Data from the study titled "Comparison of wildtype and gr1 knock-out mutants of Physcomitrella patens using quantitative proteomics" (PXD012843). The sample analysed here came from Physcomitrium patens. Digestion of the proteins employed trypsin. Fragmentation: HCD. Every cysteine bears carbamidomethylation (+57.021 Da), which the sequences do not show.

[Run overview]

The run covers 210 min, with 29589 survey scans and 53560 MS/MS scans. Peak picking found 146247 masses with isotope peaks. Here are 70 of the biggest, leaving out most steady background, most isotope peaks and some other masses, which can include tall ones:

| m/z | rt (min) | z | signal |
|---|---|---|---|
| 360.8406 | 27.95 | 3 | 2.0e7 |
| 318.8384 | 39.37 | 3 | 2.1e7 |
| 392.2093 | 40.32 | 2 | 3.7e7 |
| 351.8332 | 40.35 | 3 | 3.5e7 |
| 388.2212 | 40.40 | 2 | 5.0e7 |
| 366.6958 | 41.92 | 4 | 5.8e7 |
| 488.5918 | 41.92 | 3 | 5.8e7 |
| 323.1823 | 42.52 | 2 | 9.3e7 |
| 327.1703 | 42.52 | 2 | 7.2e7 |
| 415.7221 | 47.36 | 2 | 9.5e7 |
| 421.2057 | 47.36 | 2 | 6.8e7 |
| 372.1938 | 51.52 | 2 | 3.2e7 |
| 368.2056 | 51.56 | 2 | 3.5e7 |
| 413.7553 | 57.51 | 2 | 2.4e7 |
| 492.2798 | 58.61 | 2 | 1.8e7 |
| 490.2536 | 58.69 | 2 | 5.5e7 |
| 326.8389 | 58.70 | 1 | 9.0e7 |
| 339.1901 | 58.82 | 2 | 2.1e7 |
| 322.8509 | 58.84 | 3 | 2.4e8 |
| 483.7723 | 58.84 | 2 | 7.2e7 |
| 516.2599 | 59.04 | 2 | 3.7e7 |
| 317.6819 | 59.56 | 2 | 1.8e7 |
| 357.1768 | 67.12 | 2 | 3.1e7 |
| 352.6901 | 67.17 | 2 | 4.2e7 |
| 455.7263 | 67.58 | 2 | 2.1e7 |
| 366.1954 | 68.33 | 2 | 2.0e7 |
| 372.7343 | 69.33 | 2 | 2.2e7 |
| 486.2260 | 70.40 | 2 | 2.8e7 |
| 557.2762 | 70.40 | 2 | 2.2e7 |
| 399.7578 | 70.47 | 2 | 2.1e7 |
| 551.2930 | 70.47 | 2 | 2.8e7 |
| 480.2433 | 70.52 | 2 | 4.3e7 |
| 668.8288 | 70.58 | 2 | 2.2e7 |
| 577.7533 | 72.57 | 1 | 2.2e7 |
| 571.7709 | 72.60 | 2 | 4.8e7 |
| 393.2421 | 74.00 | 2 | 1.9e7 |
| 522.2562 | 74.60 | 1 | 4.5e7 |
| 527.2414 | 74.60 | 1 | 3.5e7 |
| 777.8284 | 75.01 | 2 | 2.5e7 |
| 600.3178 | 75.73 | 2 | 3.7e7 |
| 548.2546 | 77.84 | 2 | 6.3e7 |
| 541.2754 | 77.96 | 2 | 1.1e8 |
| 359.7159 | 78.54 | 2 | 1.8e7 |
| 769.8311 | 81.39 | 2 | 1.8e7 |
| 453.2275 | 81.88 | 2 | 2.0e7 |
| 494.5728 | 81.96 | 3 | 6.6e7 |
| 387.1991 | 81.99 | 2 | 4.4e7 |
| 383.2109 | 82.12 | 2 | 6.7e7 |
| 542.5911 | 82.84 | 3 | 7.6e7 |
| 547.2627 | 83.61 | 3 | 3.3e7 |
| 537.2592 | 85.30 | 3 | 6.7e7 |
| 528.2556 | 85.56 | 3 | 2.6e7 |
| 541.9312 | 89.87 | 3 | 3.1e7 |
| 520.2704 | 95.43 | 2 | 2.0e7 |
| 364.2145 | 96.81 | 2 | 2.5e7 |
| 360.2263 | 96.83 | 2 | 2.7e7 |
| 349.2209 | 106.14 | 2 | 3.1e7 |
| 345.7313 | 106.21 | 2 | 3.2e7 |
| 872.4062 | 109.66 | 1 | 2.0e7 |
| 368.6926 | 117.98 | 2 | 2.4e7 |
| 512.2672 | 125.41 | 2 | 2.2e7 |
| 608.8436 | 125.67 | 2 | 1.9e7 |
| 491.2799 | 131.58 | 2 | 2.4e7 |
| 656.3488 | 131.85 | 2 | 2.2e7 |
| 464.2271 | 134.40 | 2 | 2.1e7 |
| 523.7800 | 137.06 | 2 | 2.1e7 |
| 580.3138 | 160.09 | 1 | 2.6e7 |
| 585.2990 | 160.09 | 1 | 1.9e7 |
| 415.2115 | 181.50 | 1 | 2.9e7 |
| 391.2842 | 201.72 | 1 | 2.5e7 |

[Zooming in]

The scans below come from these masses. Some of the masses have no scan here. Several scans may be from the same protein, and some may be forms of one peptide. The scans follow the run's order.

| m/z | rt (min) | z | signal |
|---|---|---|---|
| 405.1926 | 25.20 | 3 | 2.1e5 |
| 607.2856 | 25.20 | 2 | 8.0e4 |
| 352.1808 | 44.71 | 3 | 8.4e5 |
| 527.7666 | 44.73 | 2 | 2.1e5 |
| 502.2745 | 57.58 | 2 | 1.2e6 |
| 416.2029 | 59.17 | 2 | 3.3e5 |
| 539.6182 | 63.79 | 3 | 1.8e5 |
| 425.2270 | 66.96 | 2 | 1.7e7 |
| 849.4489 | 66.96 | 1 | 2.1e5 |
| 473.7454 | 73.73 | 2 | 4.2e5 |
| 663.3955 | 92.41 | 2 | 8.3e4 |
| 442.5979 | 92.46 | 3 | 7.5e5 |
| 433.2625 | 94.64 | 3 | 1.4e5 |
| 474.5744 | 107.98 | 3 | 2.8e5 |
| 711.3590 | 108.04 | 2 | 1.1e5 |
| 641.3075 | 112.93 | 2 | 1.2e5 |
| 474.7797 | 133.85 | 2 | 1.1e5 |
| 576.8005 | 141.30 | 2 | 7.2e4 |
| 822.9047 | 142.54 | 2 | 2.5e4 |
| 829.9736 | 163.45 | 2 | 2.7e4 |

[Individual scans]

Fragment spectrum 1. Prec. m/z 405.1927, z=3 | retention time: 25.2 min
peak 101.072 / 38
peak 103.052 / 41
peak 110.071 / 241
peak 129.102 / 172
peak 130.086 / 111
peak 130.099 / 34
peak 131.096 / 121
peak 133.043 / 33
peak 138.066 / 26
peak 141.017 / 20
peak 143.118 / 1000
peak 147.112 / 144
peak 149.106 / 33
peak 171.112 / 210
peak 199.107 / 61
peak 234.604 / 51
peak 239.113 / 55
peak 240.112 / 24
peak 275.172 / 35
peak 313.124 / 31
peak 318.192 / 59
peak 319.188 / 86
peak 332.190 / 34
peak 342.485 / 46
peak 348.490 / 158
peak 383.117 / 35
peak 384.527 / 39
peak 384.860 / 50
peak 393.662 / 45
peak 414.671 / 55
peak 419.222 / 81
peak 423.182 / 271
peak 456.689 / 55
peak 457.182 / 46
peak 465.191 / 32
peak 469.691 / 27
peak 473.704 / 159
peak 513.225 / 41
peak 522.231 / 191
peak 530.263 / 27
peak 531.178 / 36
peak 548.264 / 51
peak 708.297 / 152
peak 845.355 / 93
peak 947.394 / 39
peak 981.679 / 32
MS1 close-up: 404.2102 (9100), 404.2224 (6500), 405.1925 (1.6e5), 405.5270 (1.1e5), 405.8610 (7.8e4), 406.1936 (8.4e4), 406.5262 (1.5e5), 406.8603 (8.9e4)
Assignments: 147.112 -> y1 +K, 275.172 -> y2 +Q, 332.190 -> y3 +G, 419.222 -> y4 +S, 548.264 -> y5 +E, 708.297 -> y6 +C, 845.355 -> y7 +H, 423.182 -> y7(2+), 473.704 -> y8(2+) +T, 522.231 -> y9(2+) +P, 348.490 -> y9(3+), 171.112 -> b2 +GI, 129.102 -> y1-H2O, 130.086 -> y1-NH3, 414.671 -> y7-NH3(2+), 465.191 -> y8-NH3(2+), 513.225 -> y9-H2O(2+), 143.118 -> a2, 199.107 -> internal PT, 239.113 -> internal TH, 101.072 -> immonium Q, 110.071 -> immonium H, 133.043 -> immonium C(cam)
Interpretation: GIPTHCESGQK [99%]
From: Phytocyanin domain-containing protein (LOC112281611, A0A2K1KMZ0)

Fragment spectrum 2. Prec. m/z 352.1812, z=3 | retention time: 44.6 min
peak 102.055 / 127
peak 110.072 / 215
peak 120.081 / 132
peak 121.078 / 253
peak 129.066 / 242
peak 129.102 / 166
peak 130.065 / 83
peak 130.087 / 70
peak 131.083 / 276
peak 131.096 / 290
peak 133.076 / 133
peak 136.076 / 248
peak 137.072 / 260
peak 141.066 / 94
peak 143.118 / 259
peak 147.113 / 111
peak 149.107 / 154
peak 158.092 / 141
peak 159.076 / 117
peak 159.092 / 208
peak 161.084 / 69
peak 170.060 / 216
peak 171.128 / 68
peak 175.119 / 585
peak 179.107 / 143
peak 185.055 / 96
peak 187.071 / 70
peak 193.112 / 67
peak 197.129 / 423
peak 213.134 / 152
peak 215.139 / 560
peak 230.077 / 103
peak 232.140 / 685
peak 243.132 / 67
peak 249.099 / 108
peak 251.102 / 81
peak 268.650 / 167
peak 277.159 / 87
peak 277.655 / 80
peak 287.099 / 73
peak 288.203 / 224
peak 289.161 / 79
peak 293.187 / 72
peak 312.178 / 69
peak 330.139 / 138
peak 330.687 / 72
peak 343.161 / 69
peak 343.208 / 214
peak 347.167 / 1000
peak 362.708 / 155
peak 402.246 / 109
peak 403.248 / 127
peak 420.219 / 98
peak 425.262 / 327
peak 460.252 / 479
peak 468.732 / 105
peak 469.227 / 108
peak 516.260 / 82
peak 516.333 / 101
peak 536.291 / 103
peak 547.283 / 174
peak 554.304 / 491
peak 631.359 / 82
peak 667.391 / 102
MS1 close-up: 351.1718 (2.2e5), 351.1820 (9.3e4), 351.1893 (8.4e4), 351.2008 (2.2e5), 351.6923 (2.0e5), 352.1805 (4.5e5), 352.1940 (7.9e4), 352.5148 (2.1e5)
Assignments: 175.119 -> y1 +R, 288.203 -> y2 +L, 425.262 -> y3 +H, 213.134 -> y3(2+), 554.304 -> y4 +E, 277.655 -> y4(2+), 667.391 -> y5 +I, 362.708 -> y6(2+) +G, 420.219 -> y7(2+) +D, 158.092 -> y1-NH3, 536.291 -> y4-H2O, 268.650 -> y4-H2O(2+), 468.732 -> y8-NH3(2+), 287.099 -> internal NDG, 102.055 -> immonium E, 110.072 -> immonium H
Interpretation: TNDGIEHLR [99%]
From: Plectin/eS10 N-terminal domain-containing protein (LOC112276686, A9RNA9)

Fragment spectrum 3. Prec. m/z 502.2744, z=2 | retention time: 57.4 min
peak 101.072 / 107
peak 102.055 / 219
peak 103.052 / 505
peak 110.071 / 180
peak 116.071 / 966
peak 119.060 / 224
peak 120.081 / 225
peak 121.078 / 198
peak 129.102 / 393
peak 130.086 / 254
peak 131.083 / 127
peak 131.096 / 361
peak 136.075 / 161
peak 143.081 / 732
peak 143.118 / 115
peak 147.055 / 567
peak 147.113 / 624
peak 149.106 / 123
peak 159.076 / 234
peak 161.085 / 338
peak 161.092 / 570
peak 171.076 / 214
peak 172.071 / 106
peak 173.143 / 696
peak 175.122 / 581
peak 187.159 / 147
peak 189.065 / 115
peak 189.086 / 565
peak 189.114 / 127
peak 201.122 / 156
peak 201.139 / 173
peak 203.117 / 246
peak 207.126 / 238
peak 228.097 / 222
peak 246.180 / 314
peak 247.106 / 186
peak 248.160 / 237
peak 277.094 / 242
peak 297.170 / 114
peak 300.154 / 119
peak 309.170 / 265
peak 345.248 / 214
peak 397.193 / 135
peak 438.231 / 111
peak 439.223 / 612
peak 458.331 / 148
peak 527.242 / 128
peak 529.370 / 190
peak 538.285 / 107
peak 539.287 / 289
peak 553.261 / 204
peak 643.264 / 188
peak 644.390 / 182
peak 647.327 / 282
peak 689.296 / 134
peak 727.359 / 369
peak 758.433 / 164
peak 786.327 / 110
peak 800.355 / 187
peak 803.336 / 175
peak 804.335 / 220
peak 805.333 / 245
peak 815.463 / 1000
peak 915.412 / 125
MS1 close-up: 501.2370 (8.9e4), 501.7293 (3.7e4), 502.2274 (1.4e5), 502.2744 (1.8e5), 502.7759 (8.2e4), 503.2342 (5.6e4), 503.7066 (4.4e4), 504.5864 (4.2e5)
Assignments: 147.113 -> y1 +K, 246.180 -> y2 +V, 345.248 -> y3 +V, 458.331 -> y4 +L, 529.370 -> y5 +A, 644.390 -> y6 +D, 758.433 -> y7 +N, 815.463 -> y8 +G, 189.086 -> b2 +ST, 129.102 -> y1-H2O, 130.086 -> y1-NH3, 171.076 -> b2-H2O, 228.097 -> b3-H2O, 161.092 -> a2, 300.154 -> internal DAL
Interpretation: STGNDALVVK [99%]
From: Phytocyanin domain-containing protein (LOC112281611, A0A2K1KMZ0)

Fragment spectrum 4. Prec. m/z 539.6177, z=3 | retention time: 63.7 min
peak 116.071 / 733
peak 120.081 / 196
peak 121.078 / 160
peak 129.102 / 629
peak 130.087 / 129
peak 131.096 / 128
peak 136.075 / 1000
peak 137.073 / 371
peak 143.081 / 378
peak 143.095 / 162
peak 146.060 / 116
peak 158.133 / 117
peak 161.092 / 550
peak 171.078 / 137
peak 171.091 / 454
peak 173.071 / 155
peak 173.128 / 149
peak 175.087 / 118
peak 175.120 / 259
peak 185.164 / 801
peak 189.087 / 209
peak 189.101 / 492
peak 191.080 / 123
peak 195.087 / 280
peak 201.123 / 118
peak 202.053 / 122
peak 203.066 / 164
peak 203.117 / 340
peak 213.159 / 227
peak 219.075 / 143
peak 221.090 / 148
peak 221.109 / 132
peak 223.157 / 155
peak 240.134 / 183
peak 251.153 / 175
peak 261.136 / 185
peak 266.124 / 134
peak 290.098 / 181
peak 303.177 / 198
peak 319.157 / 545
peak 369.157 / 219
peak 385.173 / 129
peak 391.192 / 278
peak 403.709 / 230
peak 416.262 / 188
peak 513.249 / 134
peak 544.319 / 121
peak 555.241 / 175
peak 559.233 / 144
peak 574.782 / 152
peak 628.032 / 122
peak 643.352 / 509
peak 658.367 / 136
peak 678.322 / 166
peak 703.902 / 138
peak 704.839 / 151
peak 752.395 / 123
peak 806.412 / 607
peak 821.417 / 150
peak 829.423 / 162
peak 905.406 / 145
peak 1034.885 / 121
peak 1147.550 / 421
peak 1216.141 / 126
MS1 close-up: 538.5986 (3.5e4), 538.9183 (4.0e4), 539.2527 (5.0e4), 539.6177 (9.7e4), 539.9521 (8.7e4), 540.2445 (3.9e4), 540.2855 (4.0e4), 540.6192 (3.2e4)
Assignments: 175.120 -> y1 +R, 303.177 -> y2 +Q, 416.262 -> y3 +I, 544.319 -> y4 +Q, 658.367 -> y5 +N, 821.417 -> y6 +Y, 1147.550 -> y9 +PDN, 752.395 -> y12(2+) +VEK, 213.159 -> b2 +IV, 185.164 -> a2, 136.075 -> immonium Y
Interpretation: IVEKPDNYNQIQR [99%]
From: Light-independent protochlorophyllide reductase subunit N (chlN, Q6YXP4)

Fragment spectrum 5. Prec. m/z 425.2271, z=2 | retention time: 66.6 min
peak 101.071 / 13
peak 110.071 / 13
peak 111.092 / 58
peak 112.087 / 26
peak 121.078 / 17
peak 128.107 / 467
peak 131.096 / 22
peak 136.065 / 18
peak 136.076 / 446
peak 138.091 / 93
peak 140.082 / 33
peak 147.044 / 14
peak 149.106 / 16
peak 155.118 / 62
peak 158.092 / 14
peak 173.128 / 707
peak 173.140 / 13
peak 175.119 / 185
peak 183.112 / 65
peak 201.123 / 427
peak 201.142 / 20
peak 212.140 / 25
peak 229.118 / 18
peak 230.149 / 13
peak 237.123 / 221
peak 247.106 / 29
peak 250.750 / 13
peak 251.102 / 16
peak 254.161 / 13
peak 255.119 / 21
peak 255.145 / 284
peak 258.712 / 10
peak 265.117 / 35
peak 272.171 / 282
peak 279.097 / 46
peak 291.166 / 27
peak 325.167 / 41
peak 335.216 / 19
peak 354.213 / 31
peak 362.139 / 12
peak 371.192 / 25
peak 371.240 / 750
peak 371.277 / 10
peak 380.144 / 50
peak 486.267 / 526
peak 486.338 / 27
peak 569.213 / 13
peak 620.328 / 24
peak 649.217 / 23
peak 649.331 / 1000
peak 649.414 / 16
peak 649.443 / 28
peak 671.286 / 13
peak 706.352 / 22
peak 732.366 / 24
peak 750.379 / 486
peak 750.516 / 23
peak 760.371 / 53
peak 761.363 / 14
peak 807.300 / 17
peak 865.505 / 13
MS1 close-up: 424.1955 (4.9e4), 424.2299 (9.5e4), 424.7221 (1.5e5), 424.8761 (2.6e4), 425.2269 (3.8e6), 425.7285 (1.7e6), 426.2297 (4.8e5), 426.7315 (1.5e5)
Assignments: 175.119 -> y1 +R, 272.171 -> y2 +P, 371.240 -> y3 +V, 486.267 -> y4 +D, 649.331 -> y5 +Y, 325.167 -> y5(2+), 750.379 -> y6 +T, 201.123 -> b2 +VT, 158.092 -> y1-NH3, 254.161 -> y2-H2O, 255.145 -> y2-NH3, 354.213 -> y3-NH3, 732.366 -> y6-H2O, 183.112 -> b2-H2O, 173.128 -> a2, 237.123 -> internal TY-CO, 247.106 -> internal TY-H2O, 251.102 -> internal YD-CO, 265.117 -> internal TY, 279.097 -> internal YD, 380.144 -> internal TYD, 112.087 -> immonium R-NH3, 136.076 -> immonium Y
Interpretation: VTYDVPR [99%]
From: Phytocyanin domain-containing protein (LOC112281611, A0A2K1KMZ0)

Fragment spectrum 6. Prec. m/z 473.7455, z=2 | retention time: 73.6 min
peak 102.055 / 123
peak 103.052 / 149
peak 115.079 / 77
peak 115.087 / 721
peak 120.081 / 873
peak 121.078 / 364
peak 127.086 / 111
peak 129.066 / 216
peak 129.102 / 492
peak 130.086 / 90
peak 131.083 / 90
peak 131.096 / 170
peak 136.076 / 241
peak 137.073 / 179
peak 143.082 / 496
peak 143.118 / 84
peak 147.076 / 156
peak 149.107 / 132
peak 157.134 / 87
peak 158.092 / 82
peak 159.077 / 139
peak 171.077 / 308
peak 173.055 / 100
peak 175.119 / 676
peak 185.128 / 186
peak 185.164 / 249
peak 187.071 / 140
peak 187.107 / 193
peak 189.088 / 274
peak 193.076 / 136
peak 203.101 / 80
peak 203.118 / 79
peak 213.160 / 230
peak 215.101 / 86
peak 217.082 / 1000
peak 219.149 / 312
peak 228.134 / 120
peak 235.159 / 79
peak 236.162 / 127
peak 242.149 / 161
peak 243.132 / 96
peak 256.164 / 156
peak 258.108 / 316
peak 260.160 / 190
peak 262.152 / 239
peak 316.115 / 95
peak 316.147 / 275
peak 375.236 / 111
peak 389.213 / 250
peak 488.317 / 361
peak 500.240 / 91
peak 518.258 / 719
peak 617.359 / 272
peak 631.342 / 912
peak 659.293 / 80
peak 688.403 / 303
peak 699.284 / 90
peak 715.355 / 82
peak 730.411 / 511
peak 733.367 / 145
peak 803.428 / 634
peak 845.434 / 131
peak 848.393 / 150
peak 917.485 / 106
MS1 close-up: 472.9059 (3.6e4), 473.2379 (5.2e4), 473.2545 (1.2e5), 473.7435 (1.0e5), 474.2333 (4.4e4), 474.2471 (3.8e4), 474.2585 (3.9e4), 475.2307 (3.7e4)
Assignments: 175.119 -> y1 +R, 389.213 -> y3 +VD, 518.258 -> y4 +E, 631.342 -> y5 +I, 730.411 -> y6 +V, 845.434 -> y7 +D, 217.082 -> b2 +TD, 316.147 -> b3 +V, 158.092 -> y1-NH3, 500.240 -> y4-H2O, 189.088 -> a2, 102.055 -> immonium E
Interpretation: TDVIEVDR [99%]
From: 40S ribosomal protein S17 (LOC112285098, A0A7I4EE61)

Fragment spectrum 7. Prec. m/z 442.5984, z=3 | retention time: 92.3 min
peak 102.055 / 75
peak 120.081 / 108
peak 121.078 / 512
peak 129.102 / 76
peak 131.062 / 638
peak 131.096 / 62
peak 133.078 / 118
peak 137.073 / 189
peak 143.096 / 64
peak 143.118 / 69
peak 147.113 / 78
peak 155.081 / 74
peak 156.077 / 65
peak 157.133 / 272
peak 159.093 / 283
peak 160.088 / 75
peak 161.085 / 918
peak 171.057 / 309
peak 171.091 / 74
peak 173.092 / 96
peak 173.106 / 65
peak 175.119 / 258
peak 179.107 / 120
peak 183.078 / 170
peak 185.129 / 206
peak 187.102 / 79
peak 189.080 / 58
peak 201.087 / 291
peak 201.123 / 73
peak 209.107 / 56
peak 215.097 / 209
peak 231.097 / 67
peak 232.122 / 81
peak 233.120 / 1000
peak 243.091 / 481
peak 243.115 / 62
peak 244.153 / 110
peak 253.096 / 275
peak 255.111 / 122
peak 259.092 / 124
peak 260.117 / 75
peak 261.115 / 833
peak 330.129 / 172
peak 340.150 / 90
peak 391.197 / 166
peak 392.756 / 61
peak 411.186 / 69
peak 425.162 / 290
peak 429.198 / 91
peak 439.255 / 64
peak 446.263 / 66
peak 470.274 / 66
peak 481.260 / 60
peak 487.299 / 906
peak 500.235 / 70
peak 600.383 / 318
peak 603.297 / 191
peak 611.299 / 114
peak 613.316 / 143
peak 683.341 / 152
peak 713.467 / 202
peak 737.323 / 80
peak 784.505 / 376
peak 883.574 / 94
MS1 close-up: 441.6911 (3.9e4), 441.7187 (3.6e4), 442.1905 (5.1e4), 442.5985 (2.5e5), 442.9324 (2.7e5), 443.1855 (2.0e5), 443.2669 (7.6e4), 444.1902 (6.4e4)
Assignments: 175.119 -> y1 +R, 487.299 -> y4 +PSK, 244.153 -> y4(2+), 600.383 -> y5 +I, 713.467 -> y6 +I, 784.505 -> y7 +A, 392.756 -> y7(2+), 883.574 -> y8 +V, 185.129 -> b2 +IA, 613.316 -> b6, 470.274 -> y4-NH3, 157.133 -> a2, 330.129 -> internal AEE, 429.198 -> internal AEEV, 102.055 -> immonium E
Interpretation: IAEEVAIIPSKR [99%]
From: 40S ribosomal protein S17 (LOC112285098, A0A7I4EE61)

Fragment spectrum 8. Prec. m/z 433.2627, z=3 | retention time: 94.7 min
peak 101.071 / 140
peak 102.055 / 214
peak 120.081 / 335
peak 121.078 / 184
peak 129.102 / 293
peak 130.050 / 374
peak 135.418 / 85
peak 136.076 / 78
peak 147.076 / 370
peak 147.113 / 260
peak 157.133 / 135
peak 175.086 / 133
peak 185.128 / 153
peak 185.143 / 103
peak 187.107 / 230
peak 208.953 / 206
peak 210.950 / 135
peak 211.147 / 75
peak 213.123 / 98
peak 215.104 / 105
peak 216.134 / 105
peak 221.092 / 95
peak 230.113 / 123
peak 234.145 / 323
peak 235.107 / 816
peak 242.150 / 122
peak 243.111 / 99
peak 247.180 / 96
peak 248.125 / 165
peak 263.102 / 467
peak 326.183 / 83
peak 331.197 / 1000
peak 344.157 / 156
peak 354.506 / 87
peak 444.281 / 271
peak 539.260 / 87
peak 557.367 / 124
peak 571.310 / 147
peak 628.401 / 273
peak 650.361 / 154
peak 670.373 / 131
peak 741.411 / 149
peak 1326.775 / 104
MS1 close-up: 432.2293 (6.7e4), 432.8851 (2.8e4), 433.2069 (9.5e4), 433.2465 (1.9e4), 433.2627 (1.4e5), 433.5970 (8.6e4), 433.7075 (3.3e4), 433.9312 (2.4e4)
Assignments: 147.113 -> y1 +K, 234.145 -> y2 +S, 331.197 -> y3 +P, 444.281 -> y4 +I, 557.367 -> y5 +I, 628.401 -> y6 +A, 571.310 -> b5, 670.373 -> b6 +V, 741.411 -> b7 +A, 129.102 -> y1-H2O, 216.134 -> y2-H2O, 213.123 -> b4-NH3(2+), 102.055 -> immonium E
Interpretation: KIAEEVAIIPSK [99%]
From: 40S ribosomal protein S17 (LOC112285098, A0A7I4EE61)

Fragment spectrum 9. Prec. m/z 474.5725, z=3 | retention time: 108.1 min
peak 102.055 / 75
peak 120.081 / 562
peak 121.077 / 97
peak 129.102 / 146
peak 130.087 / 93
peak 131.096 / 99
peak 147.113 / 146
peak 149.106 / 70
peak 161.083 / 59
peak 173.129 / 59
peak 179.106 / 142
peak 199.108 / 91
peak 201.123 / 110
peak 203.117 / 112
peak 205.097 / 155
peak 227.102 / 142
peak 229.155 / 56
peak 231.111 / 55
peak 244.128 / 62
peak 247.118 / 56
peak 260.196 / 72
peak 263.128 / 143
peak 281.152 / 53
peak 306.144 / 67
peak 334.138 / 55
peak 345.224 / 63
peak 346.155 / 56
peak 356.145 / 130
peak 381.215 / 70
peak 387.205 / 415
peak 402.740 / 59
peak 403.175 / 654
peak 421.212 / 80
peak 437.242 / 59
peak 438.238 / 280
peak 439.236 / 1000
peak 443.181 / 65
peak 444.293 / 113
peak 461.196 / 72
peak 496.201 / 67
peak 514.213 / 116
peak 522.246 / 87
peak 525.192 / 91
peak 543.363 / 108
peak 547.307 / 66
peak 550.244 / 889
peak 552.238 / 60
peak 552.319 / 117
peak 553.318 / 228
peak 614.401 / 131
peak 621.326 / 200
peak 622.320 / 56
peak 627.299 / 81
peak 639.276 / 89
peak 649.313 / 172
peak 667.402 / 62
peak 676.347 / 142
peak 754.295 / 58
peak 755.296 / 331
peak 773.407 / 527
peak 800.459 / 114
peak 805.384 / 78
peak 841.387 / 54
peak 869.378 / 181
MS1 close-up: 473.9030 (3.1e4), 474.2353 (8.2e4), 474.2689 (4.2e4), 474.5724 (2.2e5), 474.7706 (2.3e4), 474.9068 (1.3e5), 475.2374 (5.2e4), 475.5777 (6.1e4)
Assignments: 147.113 -> y1 +K, 260.196 -> y2 +I, 547.307 -> y5 +ESA, 676.347 -> y6 +E, 773.407 -> y7 +P, 387.205 -> y7(2+), 403.175 -> b3 +RMD, 550.244 -> b4 +F, 649.313 -> b5 +V, 129.102 -> y1-H2O, 130.087 -> y1-NH3, 201.123 -> y4-NH3(2+), 522.246 -> a4, 356.145 -> internal PEE, 514.213 -> internal PEESA, 627.299 -> internal PEESAI, 102.055 -> immonium E, 120.081 -> immonium F
Interpretation: RMDFVPEESAIK [90%]
From: 40S ribosomal protein S17 (LOC112285098, A0A7I4EE61)

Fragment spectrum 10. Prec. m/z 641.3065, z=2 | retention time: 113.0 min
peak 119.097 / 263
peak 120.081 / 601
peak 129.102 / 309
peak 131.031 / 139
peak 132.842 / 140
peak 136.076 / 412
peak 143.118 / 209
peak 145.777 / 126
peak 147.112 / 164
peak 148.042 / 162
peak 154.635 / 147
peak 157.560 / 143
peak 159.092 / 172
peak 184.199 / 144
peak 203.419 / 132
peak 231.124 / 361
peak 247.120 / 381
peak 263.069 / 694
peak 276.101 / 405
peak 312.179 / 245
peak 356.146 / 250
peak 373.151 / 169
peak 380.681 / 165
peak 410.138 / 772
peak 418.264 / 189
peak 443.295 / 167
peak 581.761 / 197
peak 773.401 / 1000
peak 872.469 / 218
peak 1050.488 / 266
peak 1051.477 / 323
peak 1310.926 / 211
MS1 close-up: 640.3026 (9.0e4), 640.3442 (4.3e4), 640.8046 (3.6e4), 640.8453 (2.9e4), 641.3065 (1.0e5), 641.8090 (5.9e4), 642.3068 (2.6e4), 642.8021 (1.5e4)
Against scan 9, the neutral mass is about 140.10 Da lighter. Shared peaks include scan 9's y1 and y7. Shifted by that mass: scan 9's b4 to 410.138 (b3 here).
Assignments: 147.112 -> y1 +K, 418.264 -> y4 +SAI, 773.401 -> y7 +PEE, 872.469 -> y8 +V, 263.069 -> b2 +M[+15.9949]D, 410.138 -> b3 +F, 129.102 -> y1-H2O, 356.146 -> internal PEE, 120.081 -> immonium F
Interpretation: M[+15.9949]DFVPEESAIK [99%]
From: 40S ribosomal protein S17 (LOC112285098, A0A7I4EE61)

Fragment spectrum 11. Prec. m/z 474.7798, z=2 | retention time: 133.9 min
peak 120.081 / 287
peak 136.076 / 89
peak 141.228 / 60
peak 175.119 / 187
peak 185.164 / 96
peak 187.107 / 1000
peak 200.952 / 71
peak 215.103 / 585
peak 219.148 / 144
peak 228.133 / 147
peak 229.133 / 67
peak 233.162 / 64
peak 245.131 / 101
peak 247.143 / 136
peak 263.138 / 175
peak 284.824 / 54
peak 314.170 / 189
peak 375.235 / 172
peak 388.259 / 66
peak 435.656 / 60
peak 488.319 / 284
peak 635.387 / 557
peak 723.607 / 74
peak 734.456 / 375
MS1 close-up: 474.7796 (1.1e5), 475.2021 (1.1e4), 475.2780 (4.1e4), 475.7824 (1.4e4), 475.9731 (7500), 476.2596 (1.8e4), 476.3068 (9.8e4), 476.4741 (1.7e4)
Assignments: 175.119 -> y1 +R, 375.235 -> y3 +VT, 488.319 -> y4 +I, 635.387 -> y5 +F, 734.456 -> y6 +V, 215.103 -> b2 +DV, 314.170 -> b3 +V, 187.107 -> a2, 219.148 -> internal VF-CO, 247.143 -> internal VF, 120.081 -> immonium F
Interpretation: DVVFIVTR [99%]
From: 40S ribosomal protein S7 (LOC112276998, A9TXW9)

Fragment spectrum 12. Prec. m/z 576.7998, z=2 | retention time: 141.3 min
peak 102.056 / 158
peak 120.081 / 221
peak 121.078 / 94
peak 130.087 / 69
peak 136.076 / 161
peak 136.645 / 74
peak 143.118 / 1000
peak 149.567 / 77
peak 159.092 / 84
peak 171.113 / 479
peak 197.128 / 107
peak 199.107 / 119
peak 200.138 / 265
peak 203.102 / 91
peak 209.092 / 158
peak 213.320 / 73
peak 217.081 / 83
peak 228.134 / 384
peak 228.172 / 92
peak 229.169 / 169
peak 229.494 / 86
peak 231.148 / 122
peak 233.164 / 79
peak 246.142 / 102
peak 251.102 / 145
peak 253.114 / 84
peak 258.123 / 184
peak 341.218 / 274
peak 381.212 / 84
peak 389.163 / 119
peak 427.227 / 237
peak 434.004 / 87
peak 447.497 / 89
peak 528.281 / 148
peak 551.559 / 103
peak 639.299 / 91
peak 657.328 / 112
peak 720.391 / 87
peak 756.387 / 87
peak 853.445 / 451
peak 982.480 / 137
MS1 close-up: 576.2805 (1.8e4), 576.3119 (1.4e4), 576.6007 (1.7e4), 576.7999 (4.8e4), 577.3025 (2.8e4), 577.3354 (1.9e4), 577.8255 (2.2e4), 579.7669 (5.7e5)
Assignments: 381.212 -> y3 +SFK, 528.281 -> y4 +F, 657.328 -> y5 +E, 756.387 -> y6 +V, 853.445 -> y7 +P, 427.227 -> y7(2+), 982.480 -> y8 +E, 171.113 -> b2 +GI, 130.087 -> y1-NH3, 143.118 -> a2, 197.128 -> internal PV, 102.056 -> immonium E, 120.081 -> immonium F
Interpretation: GIEPVEFSFK [99%]
From: Uncharacterized protein (PHYPA_007473, A0A2K1KJ51)

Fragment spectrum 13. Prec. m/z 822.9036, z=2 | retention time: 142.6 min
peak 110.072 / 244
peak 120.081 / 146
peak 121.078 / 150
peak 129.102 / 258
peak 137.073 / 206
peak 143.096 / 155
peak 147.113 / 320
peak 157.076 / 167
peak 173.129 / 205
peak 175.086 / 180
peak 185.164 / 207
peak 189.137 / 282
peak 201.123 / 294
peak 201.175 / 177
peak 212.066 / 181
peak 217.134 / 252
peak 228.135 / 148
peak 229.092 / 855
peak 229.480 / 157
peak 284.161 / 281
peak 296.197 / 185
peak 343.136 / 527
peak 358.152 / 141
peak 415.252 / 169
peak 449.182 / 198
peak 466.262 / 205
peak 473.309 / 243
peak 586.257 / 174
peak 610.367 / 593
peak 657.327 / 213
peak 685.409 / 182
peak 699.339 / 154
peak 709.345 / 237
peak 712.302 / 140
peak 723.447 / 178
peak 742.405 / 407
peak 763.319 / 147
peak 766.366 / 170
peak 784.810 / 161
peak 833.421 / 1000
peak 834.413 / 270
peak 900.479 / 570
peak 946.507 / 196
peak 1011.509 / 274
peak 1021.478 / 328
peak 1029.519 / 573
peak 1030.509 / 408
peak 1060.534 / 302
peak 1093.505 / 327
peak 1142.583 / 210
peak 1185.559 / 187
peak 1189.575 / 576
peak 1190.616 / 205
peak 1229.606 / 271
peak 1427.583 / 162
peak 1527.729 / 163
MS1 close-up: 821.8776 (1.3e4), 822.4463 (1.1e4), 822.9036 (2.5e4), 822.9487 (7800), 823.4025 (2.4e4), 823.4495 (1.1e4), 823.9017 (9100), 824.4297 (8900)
Assignments: 147.113 -> y1 +K, 833.421 -> y7, 946.507 -> y8 +L, 1060.534 -> y9 +N, 1189.575 -> y10 +E, 229.092 -> b2 +NN, 343.136 -> b3 +N, 129.102 -> y1-H2O, 212.066 -> b2-NH3, 358.152 -> internal GWN
Interpretation: NNNLENLGWNDLTK [99%]
From: Light-independent protochlorophyllide reductase subunit N (chlN, Q6YXP4)
Looks chimeric with: LSLTSIEGTGPDGGIVK (2+), giving 201.123 -> b2, 415.252 -> b4, 473.309 -> y5, 742.405 -> y8, 900.479 -> y10, 1029.519 -> y11

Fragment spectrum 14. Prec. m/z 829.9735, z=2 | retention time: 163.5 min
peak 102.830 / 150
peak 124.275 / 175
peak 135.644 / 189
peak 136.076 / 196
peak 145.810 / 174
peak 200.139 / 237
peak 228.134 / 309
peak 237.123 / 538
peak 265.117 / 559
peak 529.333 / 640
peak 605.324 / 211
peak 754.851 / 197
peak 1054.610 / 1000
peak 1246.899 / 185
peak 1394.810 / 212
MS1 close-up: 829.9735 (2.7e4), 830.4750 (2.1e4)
Assignments: 529.333 -> y5, 1054.610 -> y10, 1394.810 -> y13 +LNL, 265.117 -> b2 +TY, 605.324 -> b5 +LNL, 237.123 -> a2, 200.139 -> internal LN-CO, 228.134 -> internal LN, 136.076 -> immonium Y
Interpretation: TYLNLPSEIVPATLK [60%] or none of these [40%]
From: Plectin/eS10 N-terminal domain-containing protein (LOC112276686, A9RNA9), if the peptide is right

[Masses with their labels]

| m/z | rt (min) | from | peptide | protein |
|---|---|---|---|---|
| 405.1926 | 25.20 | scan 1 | GIPTHCESGQK | Phytocyanin domain-containing protein (A0A2K1KMZ0) |
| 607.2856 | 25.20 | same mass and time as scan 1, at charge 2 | GIPTHCESGQK | Phytocyanin domain-containing protein (A0A2K1KMZ0) |
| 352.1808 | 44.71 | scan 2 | TNDGIEHLR | Plectin/eS10 N-terminal domain-containing protein (A9RNA9) |
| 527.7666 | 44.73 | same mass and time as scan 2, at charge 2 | TNDGIEHLR | Plectin/eS10 N-terminal domain-containing protein (A9RNA9) |
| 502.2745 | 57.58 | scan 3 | STGNDALVVK | Phytocyanin domain-containing protein (A0A2K1KMZ0) |
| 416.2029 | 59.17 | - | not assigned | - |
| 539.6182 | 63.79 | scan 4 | IVEKPDNYNQIQR | chlN |
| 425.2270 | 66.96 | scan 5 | VTYDVPR | Phytocyanin domain-containing protein (A0A2K1KMZ0) |
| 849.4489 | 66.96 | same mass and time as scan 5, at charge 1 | VTYDVPR | Phytocyanin domain-containing protein (A0A2K1KMZ0) |
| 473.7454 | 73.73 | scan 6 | TDVIEVDR | 40S ribosomal protein S17 (A0A7I4EE61) |
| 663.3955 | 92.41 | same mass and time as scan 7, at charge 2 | IAEEVAIIPSKR | 40S ribosomal protein S17 (A0A7I4EE61) |
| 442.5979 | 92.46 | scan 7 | IAEEVAIIPSKR | 40S ribosomal protein S17 (A0A7I4EE61) |
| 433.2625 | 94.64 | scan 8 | KIAEEVAIIPSK | 40S ribosomal protein S17 (A0A7I4EE61) |
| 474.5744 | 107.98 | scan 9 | RMDFVPEESAIK | 40S ribosomal protein S17 (A0A7I4EE61) |
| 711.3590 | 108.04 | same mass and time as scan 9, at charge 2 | RMDFVPEESAIK | 40S ribosomal protein S17 (A0A7I4EE61) |
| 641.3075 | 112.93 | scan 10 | M[+15.9949]DFVPEESAIK | 40S ribosomal protein S17 (A0A7I4EE61) |
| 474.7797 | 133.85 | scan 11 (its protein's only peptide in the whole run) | DVVFIVTR | 40S ribosomal protein S7 (A9TXW9) (rests on one peptide) |
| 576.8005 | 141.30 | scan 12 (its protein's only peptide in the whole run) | GIEPVEFSFK | Uncharacterized protein (A0A2K1KJ51) (rests on one peptide) |
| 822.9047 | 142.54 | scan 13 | NNNLENLGWNDLTK | chlN |
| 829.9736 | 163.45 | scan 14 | TYLNLPSEIVPATLK (uncertain) | Plectin/eS10 N-terminal domain-containing protein (A9RNA9), if the peptide is right |

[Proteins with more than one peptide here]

- Scans 1, 3 and 5: 3 peptides of Phytocyanin domain-containing protein (LOC112281611, A0A2K1KMZ0). These scans cover residues 26-32, 94-103 and 112-122 of its 177 residues.
- Scans 4 and 13: 2 peptides of Light-independent protochlorophyllide reductase subunit N (chlN, Q6YXP4). These scans cover residues 384-396 and 453-466 of its 474 residues.
- Scans 6, 7, 8, 9 and 10: 5 peptides of 40S ribosomal protein S17 (LOC112285098, A0A7I4EE61). These scans cover residues 56-68 and 104-123 of its 167 residues.